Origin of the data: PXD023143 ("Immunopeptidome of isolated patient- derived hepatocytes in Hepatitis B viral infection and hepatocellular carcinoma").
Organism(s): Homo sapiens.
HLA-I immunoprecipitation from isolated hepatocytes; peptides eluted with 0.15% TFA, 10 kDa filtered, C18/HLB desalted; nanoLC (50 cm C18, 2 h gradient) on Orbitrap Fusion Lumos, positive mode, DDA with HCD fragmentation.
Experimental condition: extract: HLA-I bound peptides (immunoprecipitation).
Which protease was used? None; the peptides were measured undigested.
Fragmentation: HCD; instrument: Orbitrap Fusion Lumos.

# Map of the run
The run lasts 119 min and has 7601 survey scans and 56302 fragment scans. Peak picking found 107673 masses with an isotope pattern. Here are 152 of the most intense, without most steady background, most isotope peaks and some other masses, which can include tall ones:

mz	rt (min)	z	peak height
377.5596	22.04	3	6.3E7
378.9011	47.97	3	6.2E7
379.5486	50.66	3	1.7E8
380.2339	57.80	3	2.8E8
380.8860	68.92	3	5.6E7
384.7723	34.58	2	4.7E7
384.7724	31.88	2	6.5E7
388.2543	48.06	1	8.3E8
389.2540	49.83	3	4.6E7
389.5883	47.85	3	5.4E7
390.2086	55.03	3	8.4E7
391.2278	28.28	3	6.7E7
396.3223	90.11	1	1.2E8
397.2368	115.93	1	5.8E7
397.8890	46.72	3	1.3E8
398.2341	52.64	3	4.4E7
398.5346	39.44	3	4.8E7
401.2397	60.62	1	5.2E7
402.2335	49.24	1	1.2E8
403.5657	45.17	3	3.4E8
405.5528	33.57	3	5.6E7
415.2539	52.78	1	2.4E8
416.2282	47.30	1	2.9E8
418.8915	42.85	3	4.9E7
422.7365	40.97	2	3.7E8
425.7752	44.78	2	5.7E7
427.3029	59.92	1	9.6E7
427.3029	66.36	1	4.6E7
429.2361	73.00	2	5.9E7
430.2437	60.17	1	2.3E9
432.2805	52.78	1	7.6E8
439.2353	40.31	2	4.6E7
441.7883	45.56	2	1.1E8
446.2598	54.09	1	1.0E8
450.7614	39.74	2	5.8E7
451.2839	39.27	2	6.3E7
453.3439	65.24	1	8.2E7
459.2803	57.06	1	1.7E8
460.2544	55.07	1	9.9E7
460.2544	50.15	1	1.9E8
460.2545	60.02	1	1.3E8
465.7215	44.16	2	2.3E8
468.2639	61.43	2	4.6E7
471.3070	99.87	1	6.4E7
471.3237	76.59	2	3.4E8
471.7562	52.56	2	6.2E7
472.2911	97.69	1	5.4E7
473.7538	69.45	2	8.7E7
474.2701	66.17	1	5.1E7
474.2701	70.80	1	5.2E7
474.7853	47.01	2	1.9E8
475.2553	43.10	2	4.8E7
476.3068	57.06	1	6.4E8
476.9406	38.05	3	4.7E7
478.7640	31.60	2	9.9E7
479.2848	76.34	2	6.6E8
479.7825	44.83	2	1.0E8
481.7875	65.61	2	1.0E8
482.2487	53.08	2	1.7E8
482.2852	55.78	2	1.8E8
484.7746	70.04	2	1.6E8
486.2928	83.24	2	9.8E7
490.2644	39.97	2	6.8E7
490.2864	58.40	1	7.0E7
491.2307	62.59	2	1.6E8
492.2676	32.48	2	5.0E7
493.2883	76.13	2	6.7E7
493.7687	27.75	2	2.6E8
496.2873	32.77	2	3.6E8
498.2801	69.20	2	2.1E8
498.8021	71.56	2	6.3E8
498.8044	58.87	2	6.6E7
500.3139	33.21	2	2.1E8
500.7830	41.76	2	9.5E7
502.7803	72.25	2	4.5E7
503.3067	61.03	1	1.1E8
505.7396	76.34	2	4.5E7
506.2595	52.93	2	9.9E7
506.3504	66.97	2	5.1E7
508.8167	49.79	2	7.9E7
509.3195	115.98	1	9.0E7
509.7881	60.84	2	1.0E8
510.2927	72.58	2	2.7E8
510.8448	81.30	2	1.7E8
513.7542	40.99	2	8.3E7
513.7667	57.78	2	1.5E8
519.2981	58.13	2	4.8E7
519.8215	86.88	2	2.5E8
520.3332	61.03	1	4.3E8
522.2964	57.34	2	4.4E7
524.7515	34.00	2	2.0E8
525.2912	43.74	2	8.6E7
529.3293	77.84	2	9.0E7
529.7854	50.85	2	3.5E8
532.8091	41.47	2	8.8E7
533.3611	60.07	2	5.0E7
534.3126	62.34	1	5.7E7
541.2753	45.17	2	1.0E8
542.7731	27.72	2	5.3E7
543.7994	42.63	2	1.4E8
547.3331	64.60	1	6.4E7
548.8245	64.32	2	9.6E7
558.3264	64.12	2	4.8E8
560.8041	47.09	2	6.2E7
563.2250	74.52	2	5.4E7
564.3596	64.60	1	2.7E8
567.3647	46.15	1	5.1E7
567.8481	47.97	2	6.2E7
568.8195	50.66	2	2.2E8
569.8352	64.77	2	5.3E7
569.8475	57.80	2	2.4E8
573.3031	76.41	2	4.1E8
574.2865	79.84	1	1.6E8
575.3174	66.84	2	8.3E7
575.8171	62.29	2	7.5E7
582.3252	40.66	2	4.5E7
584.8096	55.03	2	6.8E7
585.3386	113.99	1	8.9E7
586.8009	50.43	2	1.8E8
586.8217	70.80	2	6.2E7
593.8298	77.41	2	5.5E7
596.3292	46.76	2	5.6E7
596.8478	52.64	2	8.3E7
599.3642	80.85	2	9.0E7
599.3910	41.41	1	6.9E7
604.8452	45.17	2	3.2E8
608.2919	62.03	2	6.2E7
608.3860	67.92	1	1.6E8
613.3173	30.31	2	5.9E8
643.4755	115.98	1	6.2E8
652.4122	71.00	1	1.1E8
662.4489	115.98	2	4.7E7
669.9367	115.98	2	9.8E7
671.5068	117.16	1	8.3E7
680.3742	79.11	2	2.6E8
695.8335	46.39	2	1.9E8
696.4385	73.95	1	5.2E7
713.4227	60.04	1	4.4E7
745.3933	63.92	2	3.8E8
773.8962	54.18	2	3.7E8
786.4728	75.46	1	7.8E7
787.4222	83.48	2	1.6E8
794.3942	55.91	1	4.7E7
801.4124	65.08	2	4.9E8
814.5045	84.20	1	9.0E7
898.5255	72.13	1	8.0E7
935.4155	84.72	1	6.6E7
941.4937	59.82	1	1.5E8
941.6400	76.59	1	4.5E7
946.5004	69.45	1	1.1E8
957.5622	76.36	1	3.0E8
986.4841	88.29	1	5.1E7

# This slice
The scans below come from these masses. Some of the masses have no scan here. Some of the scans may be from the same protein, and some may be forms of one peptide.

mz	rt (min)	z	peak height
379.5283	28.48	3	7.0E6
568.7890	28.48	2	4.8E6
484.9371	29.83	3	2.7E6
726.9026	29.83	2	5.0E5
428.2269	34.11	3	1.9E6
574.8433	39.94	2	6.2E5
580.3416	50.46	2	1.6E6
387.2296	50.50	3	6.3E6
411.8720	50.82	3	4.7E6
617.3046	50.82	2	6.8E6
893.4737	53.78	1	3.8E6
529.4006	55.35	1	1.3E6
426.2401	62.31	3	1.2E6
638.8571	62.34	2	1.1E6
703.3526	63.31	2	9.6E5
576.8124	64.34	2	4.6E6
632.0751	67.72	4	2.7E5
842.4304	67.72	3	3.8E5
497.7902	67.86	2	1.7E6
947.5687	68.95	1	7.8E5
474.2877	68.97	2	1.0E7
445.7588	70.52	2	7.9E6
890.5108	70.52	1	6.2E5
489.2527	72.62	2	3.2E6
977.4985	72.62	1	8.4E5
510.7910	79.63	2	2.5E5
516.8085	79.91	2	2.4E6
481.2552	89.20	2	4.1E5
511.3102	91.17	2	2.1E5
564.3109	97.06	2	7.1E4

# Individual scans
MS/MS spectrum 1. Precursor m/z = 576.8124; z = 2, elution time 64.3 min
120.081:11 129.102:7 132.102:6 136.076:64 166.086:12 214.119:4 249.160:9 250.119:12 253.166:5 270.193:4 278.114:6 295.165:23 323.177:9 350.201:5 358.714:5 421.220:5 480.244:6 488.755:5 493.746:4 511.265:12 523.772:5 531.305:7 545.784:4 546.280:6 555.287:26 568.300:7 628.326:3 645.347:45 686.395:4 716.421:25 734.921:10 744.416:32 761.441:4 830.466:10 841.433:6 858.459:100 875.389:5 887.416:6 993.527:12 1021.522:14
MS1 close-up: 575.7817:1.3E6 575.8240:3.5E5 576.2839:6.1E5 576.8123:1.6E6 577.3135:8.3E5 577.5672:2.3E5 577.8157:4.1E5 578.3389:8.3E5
Leading candidate: IRNFNVNYL (0.99)
From: Phosphatidylcholine translocator ABCB4 (ABCB4, P21439)
Marked peaks:
| m/z | ion |
|---|---|
| 132.102 | y_1 |
| 295.165 | y_2 |
| 270.193 | b_2 |
| 531.305 | b_4 |
| 645.347 | b_5 |
| 323.177 | b_5(2+) |
| 744.416 | b_6 |
| 858.459 | b_7 |
| 1021.522 | b_8 |
| 511.265 | b_8(2+) |
| 253.166 | b_2-NH3 |
| 628.326 | b_5-NH3 |
| 841.433 | b_7-NH3 |
| 421.220 | b_7-NH3(2+) |
| 716.421 | a_6 |
| 830.466 | a_7 |
| 993.527 | a_8 |
| 568.300 | precursor-NH3(2+) |
| 214.119 | internal NV |
| 250.119 | internal NY-CO |
| 278.114 | internal NY |
| 120.081 | Imm-F |
| 136.076 | Imm-Y |

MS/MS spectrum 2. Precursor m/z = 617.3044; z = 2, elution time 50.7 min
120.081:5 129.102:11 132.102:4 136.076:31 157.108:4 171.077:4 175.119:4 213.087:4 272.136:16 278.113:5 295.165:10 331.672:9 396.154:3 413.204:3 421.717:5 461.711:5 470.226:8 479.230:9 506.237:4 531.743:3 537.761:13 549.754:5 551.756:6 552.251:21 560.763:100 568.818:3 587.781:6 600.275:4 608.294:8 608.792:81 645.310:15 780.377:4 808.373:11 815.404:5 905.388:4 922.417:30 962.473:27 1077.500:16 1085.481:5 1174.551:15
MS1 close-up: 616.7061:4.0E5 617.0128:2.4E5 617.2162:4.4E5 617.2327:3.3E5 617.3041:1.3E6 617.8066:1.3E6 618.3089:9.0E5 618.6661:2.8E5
Leading candidate: RDFSRYNYL (0.99)
From: Unconventional myosin-Ib (MYO1B, O43795)
Marked peaks:
| m/z | ion |
|---|---|
| 132.102 | y_1 |
| 295.165 | y_2 |
| 815.404 | y_6 |
| 962.473 | y_7 |
| 1077.500 | y_8 |
| 272.136 | b_2 |
| 506.237 | b_4 |
| 331.672 | b_5(2+) |
| 413.204 | b_6(2+) |
| 470.226 | b_7(2+) |
| 551.756 | b_8(2+) |
| 645.310 | b_5-NH3 |
| 808.373 | b_6-NH3 |
| 922.417 | b_7-NH3 |
| 461.711 | b_7-NH3(2+) |
| 1085.481 | b_8-NH3 |
| 608.294 | precursor-H2O(2+) |
| 608.792 | precursor-NH3(2+) |
| 278.113 | internal YN |
| 120.081 | Imm-F |
| 136.076 | Imm-Y |

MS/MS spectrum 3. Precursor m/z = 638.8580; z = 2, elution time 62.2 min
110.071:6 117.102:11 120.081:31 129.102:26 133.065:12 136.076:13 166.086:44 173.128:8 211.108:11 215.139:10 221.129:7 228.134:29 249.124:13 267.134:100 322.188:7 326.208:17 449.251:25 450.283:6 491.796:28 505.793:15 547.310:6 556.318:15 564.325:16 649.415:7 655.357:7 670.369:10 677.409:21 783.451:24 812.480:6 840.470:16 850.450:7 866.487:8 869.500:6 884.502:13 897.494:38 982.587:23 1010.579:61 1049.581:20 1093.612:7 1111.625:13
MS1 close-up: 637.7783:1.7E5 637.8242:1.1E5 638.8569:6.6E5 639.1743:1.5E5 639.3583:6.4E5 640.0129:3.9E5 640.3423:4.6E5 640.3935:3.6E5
Leading candidate: VQKAHIYGITF (0.99)
From: Phosphatidylcholine translocator ABCB4 (ABCB4, P21439)
Marked peaks:
| m/z | ion |
|---|---|
| 166.086 | y_1 |
| 267.134 | y_2 |
| 850.450 | y_7 |
| 1049.581 | y_9 |
| 228.134 | b_2 |
| 564.325 | b_5 |
| 677.409 | b_6 |
| 840.470 | b_7 |
| 897.494 | b_8 |
| 449.251 | b_8(2+) |
| 1010.579 | b_9 |
| 505.793 | b_9(2+) |
| 1111.625 | b_10 |
| 556.318 | b_10(2+) |
| 249.124 | y_2-H2O |
| 211.108 | b_2-NH3 |
| 1093.612 | b_10-H2O |
| 547.310 | b_10-H2O(2+) |
| 649.415 | a_6 |
| 812.480 | a_7 |
| 869.500 | a_8 |
| 982.587 | a_9 |
| 215.139 | internal IT |
| 322.188 | internal AHI |
| 450.283 | internal KAHI |
| 110.071 | Imm-H |
| 120.081 | Imm-F |
| 136.076 | Imm-Y |

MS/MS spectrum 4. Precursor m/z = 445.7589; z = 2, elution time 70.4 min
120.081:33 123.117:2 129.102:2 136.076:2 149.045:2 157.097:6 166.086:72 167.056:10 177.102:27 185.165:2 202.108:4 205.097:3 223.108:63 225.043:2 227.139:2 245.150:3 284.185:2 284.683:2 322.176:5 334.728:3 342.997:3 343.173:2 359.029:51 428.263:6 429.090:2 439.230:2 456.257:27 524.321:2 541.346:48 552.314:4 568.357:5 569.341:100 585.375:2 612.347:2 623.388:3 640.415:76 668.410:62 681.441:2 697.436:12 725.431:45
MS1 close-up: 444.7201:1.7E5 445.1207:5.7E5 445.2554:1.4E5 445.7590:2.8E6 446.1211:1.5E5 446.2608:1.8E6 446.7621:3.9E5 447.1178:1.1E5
Leading candidate: REGLIVGF (0.99)
From: Vacuolar protein sorting-associated protein 51 homolog (VPS51, Q9UID3)
Marked peaks:
| m/z | ion |
|---|---|
| 166.086 | y_1 |
| 223.108 | y_2 |
| 322.176 | y_3 |
| 343.173 | b_3 |
| 456.257 | b_4 |
| 569.341 | b_5 |
| 668.410 | b_6 |
| 725.431 | b_7 |
| 205.097 | y_2-H2O |
| 439.230 | b_4-NH3 |
| 552.314 | b_5-NH3 |
| 428.263 | a_4 |
| 541.346 | a_5 |
| 640.415 | a_6 |
| 697.436 | a_7 |
| 129.102 | internal VG-CO |
| 157.097 | internal VG |
| 120.081 | Imm-F |

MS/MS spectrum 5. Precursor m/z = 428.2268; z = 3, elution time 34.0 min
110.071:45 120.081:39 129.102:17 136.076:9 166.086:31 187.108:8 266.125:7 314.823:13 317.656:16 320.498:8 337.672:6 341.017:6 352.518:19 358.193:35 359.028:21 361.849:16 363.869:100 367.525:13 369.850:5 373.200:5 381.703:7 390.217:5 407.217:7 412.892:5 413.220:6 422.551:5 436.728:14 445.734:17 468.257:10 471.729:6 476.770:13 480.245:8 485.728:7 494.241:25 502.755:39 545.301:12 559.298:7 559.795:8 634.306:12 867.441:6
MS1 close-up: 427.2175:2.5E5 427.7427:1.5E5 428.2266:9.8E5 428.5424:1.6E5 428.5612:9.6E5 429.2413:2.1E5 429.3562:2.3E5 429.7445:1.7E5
Leading candidate: HQRPDKQNLF (0.99)
From: Queuine tRNA-ribosyltransferase catalytic subunit 1 (QTRT1, Q9BXR0)
Marked peaks:
| m/z | ion |
|---|---|
| 166.086 | y_1 |
| 266.125 | b_2 |
| 634.306 | b_5 |
| 317.656 | b_5(2+) |
| 381.703 | b_6(2+) |
| 445.734 | b_7(2+) |
| 502.755 | b_8(2+) |
| 559.298 | b_9(2+) |
| 436.728 | b_7-H2O(2+) |
| 494.241 | b_8-NH3(2+) |
| 422.551 | precursor-NH3(3+) |
| 110.071 | Imm-H |
| 120.081 | Imm-F |
| 559.795 | b_9(2+)+i |

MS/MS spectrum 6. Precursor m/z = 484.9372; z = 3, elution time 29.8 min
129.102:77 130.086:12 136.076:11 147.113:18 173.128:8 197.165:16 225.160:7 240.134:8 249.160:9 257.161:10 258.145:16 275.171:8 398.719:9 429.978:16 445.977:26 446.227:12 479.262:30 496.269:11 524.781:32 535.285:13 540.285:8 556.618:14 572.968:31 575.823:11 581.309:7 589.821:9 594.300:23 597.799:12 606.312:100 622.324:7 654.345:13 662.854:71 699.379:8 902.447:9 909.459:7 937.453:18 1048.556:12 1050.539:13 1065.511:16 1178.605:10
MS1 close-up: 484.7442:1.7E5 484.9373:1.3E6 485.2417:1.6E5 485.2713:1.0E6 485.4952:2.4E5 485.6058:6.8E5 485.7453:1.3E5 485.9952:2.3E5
Leading candidate: KLYGPYRNSVQK (0.99)
From: Phosphatidylcholine translocator ABCB4 (ABCB4, P21439)
Marked peaks:
| m/z | ion |
|---|---|
| 147.113 | y_1 |
| 275.171 | y_2 |
| 496.269 | y_8(2+) |
| 1048.556 | y_9 |
| 524.781 | y_9(2+) |
| 606.312 | y_10(2+) |
| 662.854 | y_11(2+) |
| 540.285 | b_9(2+) |
| 589.821 | b_10(2+) |
| 129.102 | y_1-H2O |
| 130.086 | y_1-NH3 |
| 257.161 | y_2-H2O |
| 258.145 | y_2-NH3 |
| 597.799 | y_10-NH3(2+) |
| 654.345 | y_11-NH3(2+) |
| 225.160 | b_2-NH3 |
| 581.309 | b_10-NH3(2+) |
| 479.262 | precursor-NH3(3+) |
| 136.076 | Imm-Y |

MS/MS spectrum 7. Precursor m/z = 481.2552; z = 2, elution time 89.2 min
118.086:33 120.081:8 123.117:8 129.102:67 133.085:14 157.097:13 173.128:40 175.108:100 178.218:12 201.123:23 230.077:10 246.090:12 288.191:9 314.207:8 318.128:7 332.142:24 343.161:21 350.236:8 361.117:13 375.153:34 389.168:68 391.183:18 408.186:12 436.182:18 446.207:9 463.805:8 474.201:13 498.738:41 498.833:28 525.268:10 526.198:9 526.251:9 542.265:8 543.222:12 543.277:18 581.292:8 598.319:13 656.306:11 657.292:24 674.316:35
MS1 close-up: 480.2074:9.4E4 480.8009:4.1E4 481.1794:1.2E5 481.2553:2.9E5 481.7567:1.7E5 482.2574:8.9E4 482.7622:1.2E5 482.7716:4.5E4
Leading candidate: SLLDNMIGV (0.99)
From: Unconventional myosin-Ib (MYO1B, O43795)
Marked peaks:
| m/z | ion |
|---|---|
| 118.086 | y_1 |
| 175.108 | y_2 |
| 288.191 | y_3 |
| 201.123 | b_2 |
| 314.207 | b_3 |
| 543.277 | b_5 |
| 674.316 | b_6 |
| 157.097 | y_2-H2O |
| 525.268 | b_5-H2O |
| 526.251 | b_5-NH3 |
| 656.306 | b_6-H2O |
| 657.292 | b_6-NH3 |
| 173.128 | a_2 |
| 343.161 | internal LDN |
| 361.117 | internal DNM |
| 474.201 | internal LDNM |

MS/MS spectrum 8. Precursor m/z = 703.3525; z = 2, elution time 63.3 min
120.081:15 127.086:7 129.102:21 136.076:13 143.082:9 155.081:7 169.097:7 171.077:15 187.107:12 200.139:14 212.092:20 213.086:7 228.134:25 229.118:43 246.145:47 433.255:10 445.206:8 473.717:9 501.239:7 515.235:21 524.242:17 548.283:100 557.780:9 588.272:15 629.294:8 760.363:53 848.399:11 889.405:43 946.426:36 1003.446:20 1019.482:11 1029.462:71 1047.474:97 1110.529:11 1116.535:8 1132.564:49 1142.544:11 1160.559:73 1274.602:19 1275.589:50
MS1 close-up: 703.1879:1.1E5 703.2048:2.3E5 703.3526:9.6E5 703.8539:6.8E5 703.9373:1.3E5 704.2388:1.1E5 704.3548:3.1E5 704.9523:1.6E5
Leading candidate: RLYDPDEGTINI (0.99)
From: Phosphatidylcholine translocator ABCB4 (ABCB4, P21439)
Marked peaks:
| m/z | ion |
|---|---|
| 246.145 | y_2 |
| 433.255 | b_3 |
| 548.283 | b_4 |
| 760.363 | b_6 |
| 889.405 | b_7 |
| 445.206 | b_7(2+) |
| 946.426 | b_8 |
| 473.717 | b_8(2+) |
| 1047.474 | b_9 |
| 524.242 | b_9(2+) |
| 1160.559 | b_10 |
| 1274.602 | b_11 |
| 228.134 | y_2-H2O |
| 229.118 | y_2-NH3 |
| 1029.462 | b_9-H2O |
| 515.235 | b_9-H2O(2+) |
| 1142.544 | b_10-H2O |
| 629.294 | b_11-NH3(2+) |
| 1019.482 | a_9 |
| 1132.564 | a_10 |
| 213.086 | internal DP |
| 136.076 | Imm-Y |

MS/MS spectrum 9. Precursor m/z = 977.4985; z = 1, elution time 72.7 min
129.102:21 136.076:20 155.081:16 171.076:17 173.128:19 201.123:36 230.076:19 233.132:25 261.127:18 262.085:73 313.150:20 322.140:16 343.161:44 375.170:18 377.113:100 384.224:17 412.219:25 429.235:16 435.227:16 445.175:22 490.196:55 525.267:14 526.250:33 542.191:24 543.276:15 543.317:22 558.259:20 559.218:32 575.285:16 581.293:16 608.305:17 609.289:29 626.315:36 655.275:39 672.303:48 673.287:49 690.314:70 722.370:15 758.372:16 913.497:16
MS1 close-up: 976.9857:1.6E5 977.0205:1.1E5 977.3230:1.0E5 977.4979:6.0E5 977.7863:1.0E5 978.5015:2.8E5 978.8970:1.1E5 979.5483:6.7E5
Relative to scan 7, the neutral mass is about 16.00 Da heavier. The peaks in common include that scan's b_2 and b_5. Shifted by that mass: that scan's b_6 to 690.314.
Leading candidate: SLLDNM(ox)IGV (0.99)
From: Unconventional myosin-Ib (MYO1B, O43795)
Marked peaks:
| m/z | ion |
|---|---|
| 435.227 | y_4 |
| 201.123 | b_2 |
| 429.235 | b_4 |
| 543.276 | b_5 |
| 690.314 | b_6 |
| 525.267 | b_5-H2O |
| 526.250 | b_5-NH3 |
| 626.315 | b_6-CH4SO |
| 672.303 | b_6-H2O |
| 673.287 | b_6-NH3 |
| 173.128 | a_2 |
| 913.497 | precursor-CH4SO |
| 343.161 | internal LDN |
| 375.170 | internal NM(ox)I |
| 377.113 | internal DNM(ox) |
| 490.196 | internal LDNM(ox) |

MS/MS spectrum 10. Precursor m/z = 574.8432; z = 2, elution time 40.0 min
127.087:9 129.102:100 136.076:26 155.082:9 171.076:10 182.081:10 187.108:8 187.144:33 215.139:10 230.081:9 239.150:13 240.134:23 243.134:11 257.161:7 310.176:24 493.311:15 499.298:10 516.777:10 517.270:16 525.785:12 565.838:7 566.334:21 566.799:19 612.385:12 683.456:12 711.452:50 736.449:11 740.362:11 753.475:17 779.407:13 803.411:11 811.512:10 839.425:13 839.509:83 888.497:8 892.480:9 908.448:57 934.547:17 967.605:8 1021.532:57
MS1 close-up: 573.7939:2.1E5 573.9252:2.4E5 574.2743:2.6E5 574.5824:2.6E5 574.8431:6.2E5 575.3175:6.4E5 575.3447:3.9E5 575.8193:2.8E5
Leading candidate: TLQRIVQKY (0.99)
From: Unconventional myosin-Ib (MYO1B, O43795)
Marked peaks:
| m/z | ion |
|---|---|
| 182.081 | y_1 |
| 310.176 | y_2 |
| 934.547 | y_7 |
| 215.139 | b_2 |
| 499.298 | b_4 |
| 612.385 | b_5 |
| 711.452 | b_6 |
| 839.509 | b_7 |
| 967.605 | b_8 |
| 187.144 | a_2 |
| 683.456 | a_6 |
| 811.512 | a_7 |
| 565.838 | precursor-H2O(2+) |
| 566.334 | precursor-NH3(2+) |
| 136.076 | Imm-Y |

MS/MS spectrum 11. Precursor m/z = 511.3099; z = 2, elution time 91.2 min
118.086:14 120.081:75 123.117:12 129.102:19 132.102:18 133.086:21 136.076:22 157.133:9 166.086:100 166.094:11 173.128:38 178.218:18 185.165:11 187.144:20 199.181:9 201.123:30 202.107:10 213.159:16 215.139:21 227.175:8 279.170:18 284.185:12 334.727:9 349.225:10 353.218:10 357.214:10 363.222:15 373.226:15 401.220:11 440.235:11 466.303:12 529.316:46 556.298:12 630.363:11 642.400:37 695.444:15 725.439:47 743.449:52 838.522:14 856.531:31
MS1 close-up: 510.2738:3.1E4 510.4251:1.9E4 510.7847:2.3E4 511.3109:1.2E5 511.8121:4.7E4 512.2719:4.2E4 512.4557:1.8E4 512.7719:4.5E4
Leading candidate: KMIGVLTLF (0.99)
From: Phosphatidylcholine translocator ABCB4 (ABCB4, P21439)
Marked peaks:
| m/z | ion |
|---|---|
| 166.086 | y_1 |
| 279.170 | y_2 |
| 373.226 | b_3 |
| 529.316 | b_5 |
| 642.400 | b_6 |
| 743.449 | b_7 |
| 856.531 | b_8 |
| 725.439 | b_7-H2O |
| 363.222 | b_7-H2O(2+) |
| 838.522 | b_8-H2O |
| 185.165 | internal VL-CO |
| 187.144 | internal LT-CO |
| 213.159 | internal VL |
| 215.139 | internal LT |
| 401.220 | internal MIGV |
| 120.081 | Imm-F |

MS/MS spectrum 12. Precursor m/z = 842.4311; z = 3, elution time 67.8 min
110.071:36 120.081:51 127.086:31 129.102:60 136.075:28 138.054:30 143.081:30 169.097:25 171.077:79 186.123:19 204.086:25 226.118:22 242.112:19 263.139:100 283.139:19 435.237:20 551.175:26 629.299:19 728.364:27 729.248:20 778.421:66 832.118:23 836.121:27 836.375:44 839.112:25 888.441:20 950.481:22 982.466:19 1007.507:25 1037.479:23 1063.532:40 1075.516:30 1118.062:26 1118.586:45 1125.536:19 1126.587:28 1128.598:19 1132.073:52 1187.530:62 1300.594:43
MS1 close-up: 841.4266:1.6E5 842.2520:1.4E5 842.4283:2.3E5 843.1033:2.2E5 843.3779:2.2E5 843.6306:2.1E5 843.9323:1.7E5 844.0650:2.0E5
Leading candidate: GDNSRVVSQDEIVSAAKAANIHPF (0.90)
From: Phosphatidylcholine translocator ABCB4 (ABCB4, P21439)
Marked peaks:
| m/z | ion |
|---|---|
| 263.139 | y_2 |
| 1126.587 | y_11 |
| 629.299 | b_6 |
| 728.364 | b_7 |
| 1187.530 | b_11 |
| 1300.594 | b_12 |
| 1063.532 | b_21(2+) |
| 1132.073 | b_22(2+) |
| 110.071 | Imm-H |
| 120.081 | Imm-F |

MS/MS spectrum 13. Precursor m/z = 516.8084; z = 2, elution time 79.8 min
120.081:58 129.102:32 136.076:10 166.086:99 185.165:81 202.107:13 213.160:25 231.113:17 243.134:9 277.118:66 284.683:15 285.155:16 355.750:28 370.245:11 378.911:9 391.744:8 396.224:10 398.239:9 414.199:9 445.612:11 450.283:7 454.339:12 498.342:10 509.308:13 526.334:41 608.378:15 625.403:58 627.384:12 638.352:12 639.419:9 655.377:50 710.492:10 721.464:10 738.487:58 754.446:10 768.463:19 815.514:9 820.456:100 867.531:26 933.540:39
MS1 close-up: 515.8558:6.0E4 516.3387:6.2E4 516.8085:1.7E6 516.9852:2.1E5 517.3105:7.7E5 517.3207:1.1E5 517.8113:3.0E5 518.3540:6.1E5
Leading candidate: VLKLGNIEF (0.99)
From: Unconventional myosin-Ib (MYO1B, O43795)
Marked peaks:
| m/z | ion |
|---|---|
| 166.086 | y_1 |
| 820.456 | y_7 |
| 933.540 | y_8 |
| 213.160 | b_2 |
| 454.339 | b_4 |
| 625.403 | b_6 |
| 738.487 | b_7 |
| 867.531 | b_8 |
| 277.118 | y_2-H2O |
| 608.378 | b_6-NH3 |
| 721.464 | b_7-NH3 |
| 185.165 | a_2 |
| 710.492 | a_7 |
| 243.134 | internal IE |
| 285.155 | internal LGN |
| 398.239 | internal LGNI |
| 414.199 | internal GNIE |
| 120.081 | Imm-F |

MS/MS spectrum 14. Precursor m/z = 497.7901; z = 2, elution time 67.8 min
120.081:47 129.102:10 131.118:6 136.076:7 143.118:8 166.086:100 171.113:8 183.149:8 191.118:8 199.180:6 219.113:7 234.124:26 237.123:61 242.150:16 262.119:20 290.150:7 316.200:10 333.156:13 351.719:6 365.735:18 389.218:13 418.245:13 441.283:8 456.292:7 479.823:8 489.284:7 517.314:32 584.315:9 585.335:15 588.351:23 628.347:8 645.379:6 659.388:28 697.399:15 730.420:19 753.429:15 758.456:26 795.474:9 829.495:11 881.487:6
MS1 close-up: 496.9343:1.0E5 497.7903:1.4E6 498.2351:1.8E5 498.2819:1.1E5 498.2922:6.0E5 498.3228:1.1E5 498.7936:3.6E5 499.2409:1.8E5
Leading candidate: IQKAFAVAF (0.99)
From: Biotinidase (BTD, P43251)
Marked peaks:
| m/z | ion |
|---|---|
| 166.086 | y_1 |
| 237.123 | y_2 |
| 753.429 | y_7 |
| 881.487 | y_8 |
| 242.150 | b_2 |
| 441.283 | b_4 |
| 588.351 | b_5 |
| 659.388 | b_6 |
| 758.456 | b_7 |
| 829.495 | b_8 |
| 219.113 | y_2-H2O |
| 389.218 | y_4-H2O |
| 143.118 | internal AV-CO |
| 171.113 | internal AV |
| 290.150 | internal AFA |
| 418.245 | internal KAFA |
| 120.081 | Imm-F |

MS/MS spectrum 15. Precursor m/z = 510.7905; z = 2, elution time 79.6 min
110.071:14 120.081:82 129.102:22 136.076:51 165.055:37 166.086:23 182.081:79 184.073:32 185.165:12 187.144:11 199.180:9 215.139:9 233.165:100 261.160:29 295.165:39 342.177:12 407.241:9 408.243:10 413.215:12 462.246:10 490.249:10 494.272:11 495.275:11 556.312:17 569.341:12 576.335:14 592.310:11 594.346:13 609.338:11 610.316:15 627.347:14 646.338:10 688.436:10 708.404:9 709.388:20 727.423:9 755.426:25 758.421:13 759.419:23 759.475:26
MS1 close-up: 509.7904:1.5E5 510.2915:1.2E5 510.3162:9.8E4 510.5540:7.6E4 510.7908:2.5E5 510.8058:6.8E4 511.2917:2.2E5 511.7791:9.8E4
Leading candidate: TLNNLAVLY (0.95)
From: Kinesin light chain 1 (KLC1, Q07866) (or a close relative)
Marked peaks:
| m/z | ion |
|---|---|
| 182.081 | y_1 |
| 295.165 | y_2 |
| 215.139 | b_2 |
| 556.312 | b_5 |
| 627.347 | b_6 |
| 609.338 | b_6-H2O |
| 610.316 | b_6-NH3 |
| 708.404 | b_7-H2O |
| 709.388 | b_7-NH3 |
| 187.144 | a_2 |
| 342.177 | internal LNN |
| 413.215 | internal NNLA |
| 136.076 | Imm-Y |

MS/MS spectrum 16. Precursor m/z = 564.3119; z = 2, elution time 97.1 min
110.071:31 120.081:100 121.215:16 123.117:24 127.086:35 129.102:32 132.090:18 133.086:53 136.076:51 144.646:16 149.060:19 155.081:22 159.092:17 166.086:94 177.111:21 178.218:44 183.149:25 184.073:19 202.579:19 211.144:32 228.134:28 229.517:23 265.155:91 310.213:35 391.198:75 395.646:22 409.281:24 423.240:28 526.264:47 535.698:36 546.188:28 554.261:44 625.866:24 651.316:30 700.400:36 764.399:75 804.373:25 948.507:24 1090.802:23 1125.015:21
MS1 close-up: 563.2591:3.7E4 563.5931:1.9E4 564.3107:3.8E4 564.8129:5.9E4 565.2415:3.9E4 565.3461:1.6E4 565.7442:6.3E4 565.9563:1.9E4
Leading candidate: VQYYPIVVF (0.99)
From: Tight junction protein ZO-3 (TJP3, O95049)
Marked peaks:
| m/z | ion |
|---|---|
| 166.086 | y_1 |
| 265.155 | y_2 |
| 228.134 | b_2 |
| 391.198 | b_3 |
| 554.261 | b_4 |
| 651.316 | b_5 |
| 764.399 | b_6 |
| 526.264 | a_4 |
| 183.149 | internal PI-CO |
| 211.144 | internal PI |
| 310.213 | internal PIV |
| 409.281 | internal PIVV |
| 120.081 | Imm-F |
| 136.076 | Imm-Y |

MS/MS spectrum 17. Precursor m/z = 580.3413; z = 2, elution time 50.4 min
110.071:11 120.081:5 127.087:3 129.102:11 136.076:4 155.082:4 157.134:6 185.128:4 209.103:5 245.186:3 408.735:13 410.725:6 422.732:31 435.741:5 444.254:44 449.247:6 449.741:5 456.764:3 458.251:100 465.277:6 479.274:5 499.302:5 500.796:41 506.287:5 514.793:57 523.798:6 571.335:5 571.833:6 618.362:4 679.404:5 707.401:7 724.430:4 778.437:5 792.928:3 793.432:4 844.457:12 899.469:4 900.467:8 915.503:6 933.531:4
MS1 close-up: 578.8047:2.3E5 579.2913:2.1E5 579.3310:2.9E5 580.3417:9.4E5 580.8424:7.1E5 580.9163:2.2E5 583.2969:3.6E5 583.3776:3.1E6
Leading candidate: RQKFFHAIL (0.99)
From: Phosphatidylcholine translocator ABCB4 (ABCB4, P21439)
Marked peaks:
| m/z | ion |
|---|---|
| 245.186 | y_2 |
| 707.401 | b_5 |
| 844.457 | b_6 |
| 422.732 | b_6(2+) |
| 915.503 | b_7 |
| 458.251 | b_7(2+) |
| 514.793 | b_8(2+) |
| 449.247 | b_7-H2O(2+) |
| 449.741 | b_7-NH3(2+) |
| 679.404 | a_5 |
| 571.335 | precursor-H2O(2+) |
| 157.134 | internal AI-CO |
| 185.128 | internal AI |
| 209.103 | internal HA |
| 110.071 | Imm-H |
| 120.081 | Imm-F |
| 571.833 | precursor-H2O(2+)+i |

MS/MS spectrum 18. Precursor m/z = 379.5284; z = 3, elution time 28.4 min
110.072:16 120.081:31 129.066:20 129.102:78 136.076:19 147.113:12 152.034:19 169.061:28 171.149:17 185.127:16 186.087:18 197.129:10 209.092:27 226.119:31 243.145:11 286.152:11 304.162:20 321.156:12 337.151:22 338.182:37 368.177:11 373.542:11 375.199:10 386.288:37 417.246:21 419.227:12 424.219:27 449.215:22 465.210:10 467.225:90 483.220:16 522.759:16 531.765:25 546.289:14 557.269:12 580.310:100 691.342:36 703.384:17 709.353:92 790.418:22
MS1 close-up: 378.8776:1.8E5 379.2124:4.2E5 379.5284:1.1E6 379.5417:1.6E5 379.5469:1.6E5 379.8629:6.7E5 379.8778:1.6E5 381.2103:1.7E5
Leading candidate: GQNKELERY (0.99)
From: Phosphatidylcholine translocator ABCB4 (ABCB4, P21439)
Marked peaks:
| m/z | ion |
|---|---|
| 338.182 | y_2 |
| 467.225 | y_3 |
| 580.310 | y_4 |
| 709.353 | y_5 |
| 419.227 | y_6(2+) |
| 186.087 | b_2 |
| 557.269 | b_5 |
| 321.156 | y_2-NH3 |
| 449.215 | y_3-H2O |
| 691.342 | y_5-H2O |
| 531.765 | y_8-NH3(2+) |
| 169.061 | b_2-NH3 |
| 243.145 | internal NK |
| 286.152 | internal ER |
| 136.076 | Imm-Y |

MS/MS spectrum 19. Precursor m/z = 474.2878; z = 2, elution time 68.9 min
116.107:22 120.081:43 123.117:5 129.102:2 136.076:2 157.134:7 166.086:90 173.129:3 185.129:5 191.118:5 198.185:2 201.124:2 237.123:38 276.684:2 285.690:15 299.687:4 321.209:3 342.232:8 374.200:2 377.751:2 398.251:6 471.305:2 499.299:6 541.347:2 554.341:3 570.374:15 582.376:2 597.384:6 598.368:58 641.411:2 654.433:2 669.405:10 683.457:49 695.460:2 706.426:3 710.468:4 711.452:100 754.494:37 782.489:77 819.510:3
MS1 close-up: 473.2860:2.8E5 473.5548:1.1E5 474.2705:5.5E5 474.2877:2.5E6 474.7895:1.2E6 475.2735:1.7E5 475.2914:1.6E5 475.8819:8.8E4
Leading candidate: GAIRTVIAF (0.99)
From: Phosphatidylcholine translocator ABCB4 (ABCB4, P21439)
Marked peaks:
| m/z | ion |
|---|---|
| 166.086 | y_1 |
| 237.123 | y_2 |
| 706.426 | y_6 |
| 819.510 | y_7 |
| 398.251 | b_4 |
| 499.299 | b_5 |
| 598.368 | b_6 |
| 299.687 | b_6(2+) |
| 711.452 | b_7 |
| 782.489 | b_8 |
| 191.118 | b_4-NH3(2+) |
| 471.305 | a_5 |
| 570.374 | a_6 |
| 683.457 | a_7 |
| 754.494 | a_8 |
| 157.134 | internal AI-CO |
| 173.129 | internal TV-CO |
| 185.129 | internal AI |
| 201.124 | internal TV |
| 120.081 | Imm-F |

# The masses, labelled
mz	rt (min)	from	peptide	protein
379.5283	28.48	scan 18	GQNKELERY	ABCB4
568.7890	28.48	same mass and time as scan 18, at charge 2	GQNKELERY	ABCB4
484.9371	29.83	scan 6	KLYGPYRNSVQK	ABCB4
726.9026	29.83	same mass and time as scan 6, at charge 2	KLYGPYRNSVQK	ABCB4
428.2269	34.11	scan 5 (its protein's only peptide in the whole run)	HQRPDKQNLF	QTRT1 (rests on one peptide)
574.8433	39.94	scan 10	TLQRIVQKY	MYO1B
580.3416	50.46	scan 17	RQKFFHAIL	ABCB4
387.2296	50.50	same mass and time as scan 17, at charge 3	RQKFFHAIL	ABCB4
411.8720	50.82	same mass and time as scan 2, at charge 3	RDFSRYNYL	MYO1B
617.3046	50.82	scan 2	RDFSRYNYL	MYO1B
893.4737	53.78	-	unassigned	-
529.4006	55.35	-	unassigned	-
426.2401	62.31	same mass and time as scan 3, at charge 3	VQKAHIYGITF	ABCB4
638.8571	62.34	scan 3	VQKAHIYGITF	ABCB4
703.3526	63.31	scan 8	RLYDPDEGTINI	ABCB4
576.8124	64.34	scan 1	IRNFNVNYL	ABCB4
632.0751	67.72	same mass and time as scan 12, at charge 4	GDNSRVVSQDEIVSAAKAANIHPF	ABCB4
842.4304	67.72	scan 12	GDNSRVVSQDEIVSAAKAANIHPF	ABCB4
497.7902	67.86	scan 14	IQKAFAVAF	BTD
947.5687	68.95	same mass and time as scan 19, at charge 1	GAIRTVIAF	ABCB4
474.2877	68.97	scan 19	GAIRTVIAF	ABCB4
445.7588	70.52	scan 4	REGLIVGF	VPS51
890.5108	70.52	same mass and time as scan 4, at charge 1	REGLIVGF	VPS51
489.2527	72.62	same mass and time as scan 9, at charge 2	SLLDNM(ox)IGV	MYO1B
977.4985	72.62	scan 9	SLLDNM(ox)IGV	MYO1B
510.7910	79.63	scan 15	TLNNLAVLY	KLC1 (or a close relative)
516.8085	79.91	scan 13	VLKLGNIEF	MYO1B
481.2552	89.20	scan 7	SLLDNMIGV	MYO1B
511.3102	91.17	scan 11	KMIGVLTLF	ABCB4
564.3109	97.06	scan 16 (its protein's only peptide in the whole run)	VQYYPIVVF	TJP3 (rests on one peptide)

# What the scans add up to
- Scans 1, 3, 6, 8, 11, 12, 17, 18 and 19: 9 peptides of Phosphatidylcholine translocator ABCB4 (ABCB4, P21439). These scans cover residues 38-46, 150-158, 261-269, 271-279, 444-455, 460-468, 922-941 and 1140-1163 of its 1286 residues.
- Scans 2, 7, 9, 10 and 13: 4 peptides of Unconventional myosin-Ib (MYO1B, O43795). These scans cover residues 9-17, 227-235, 278-286 and 873-881 of its 1136 residues.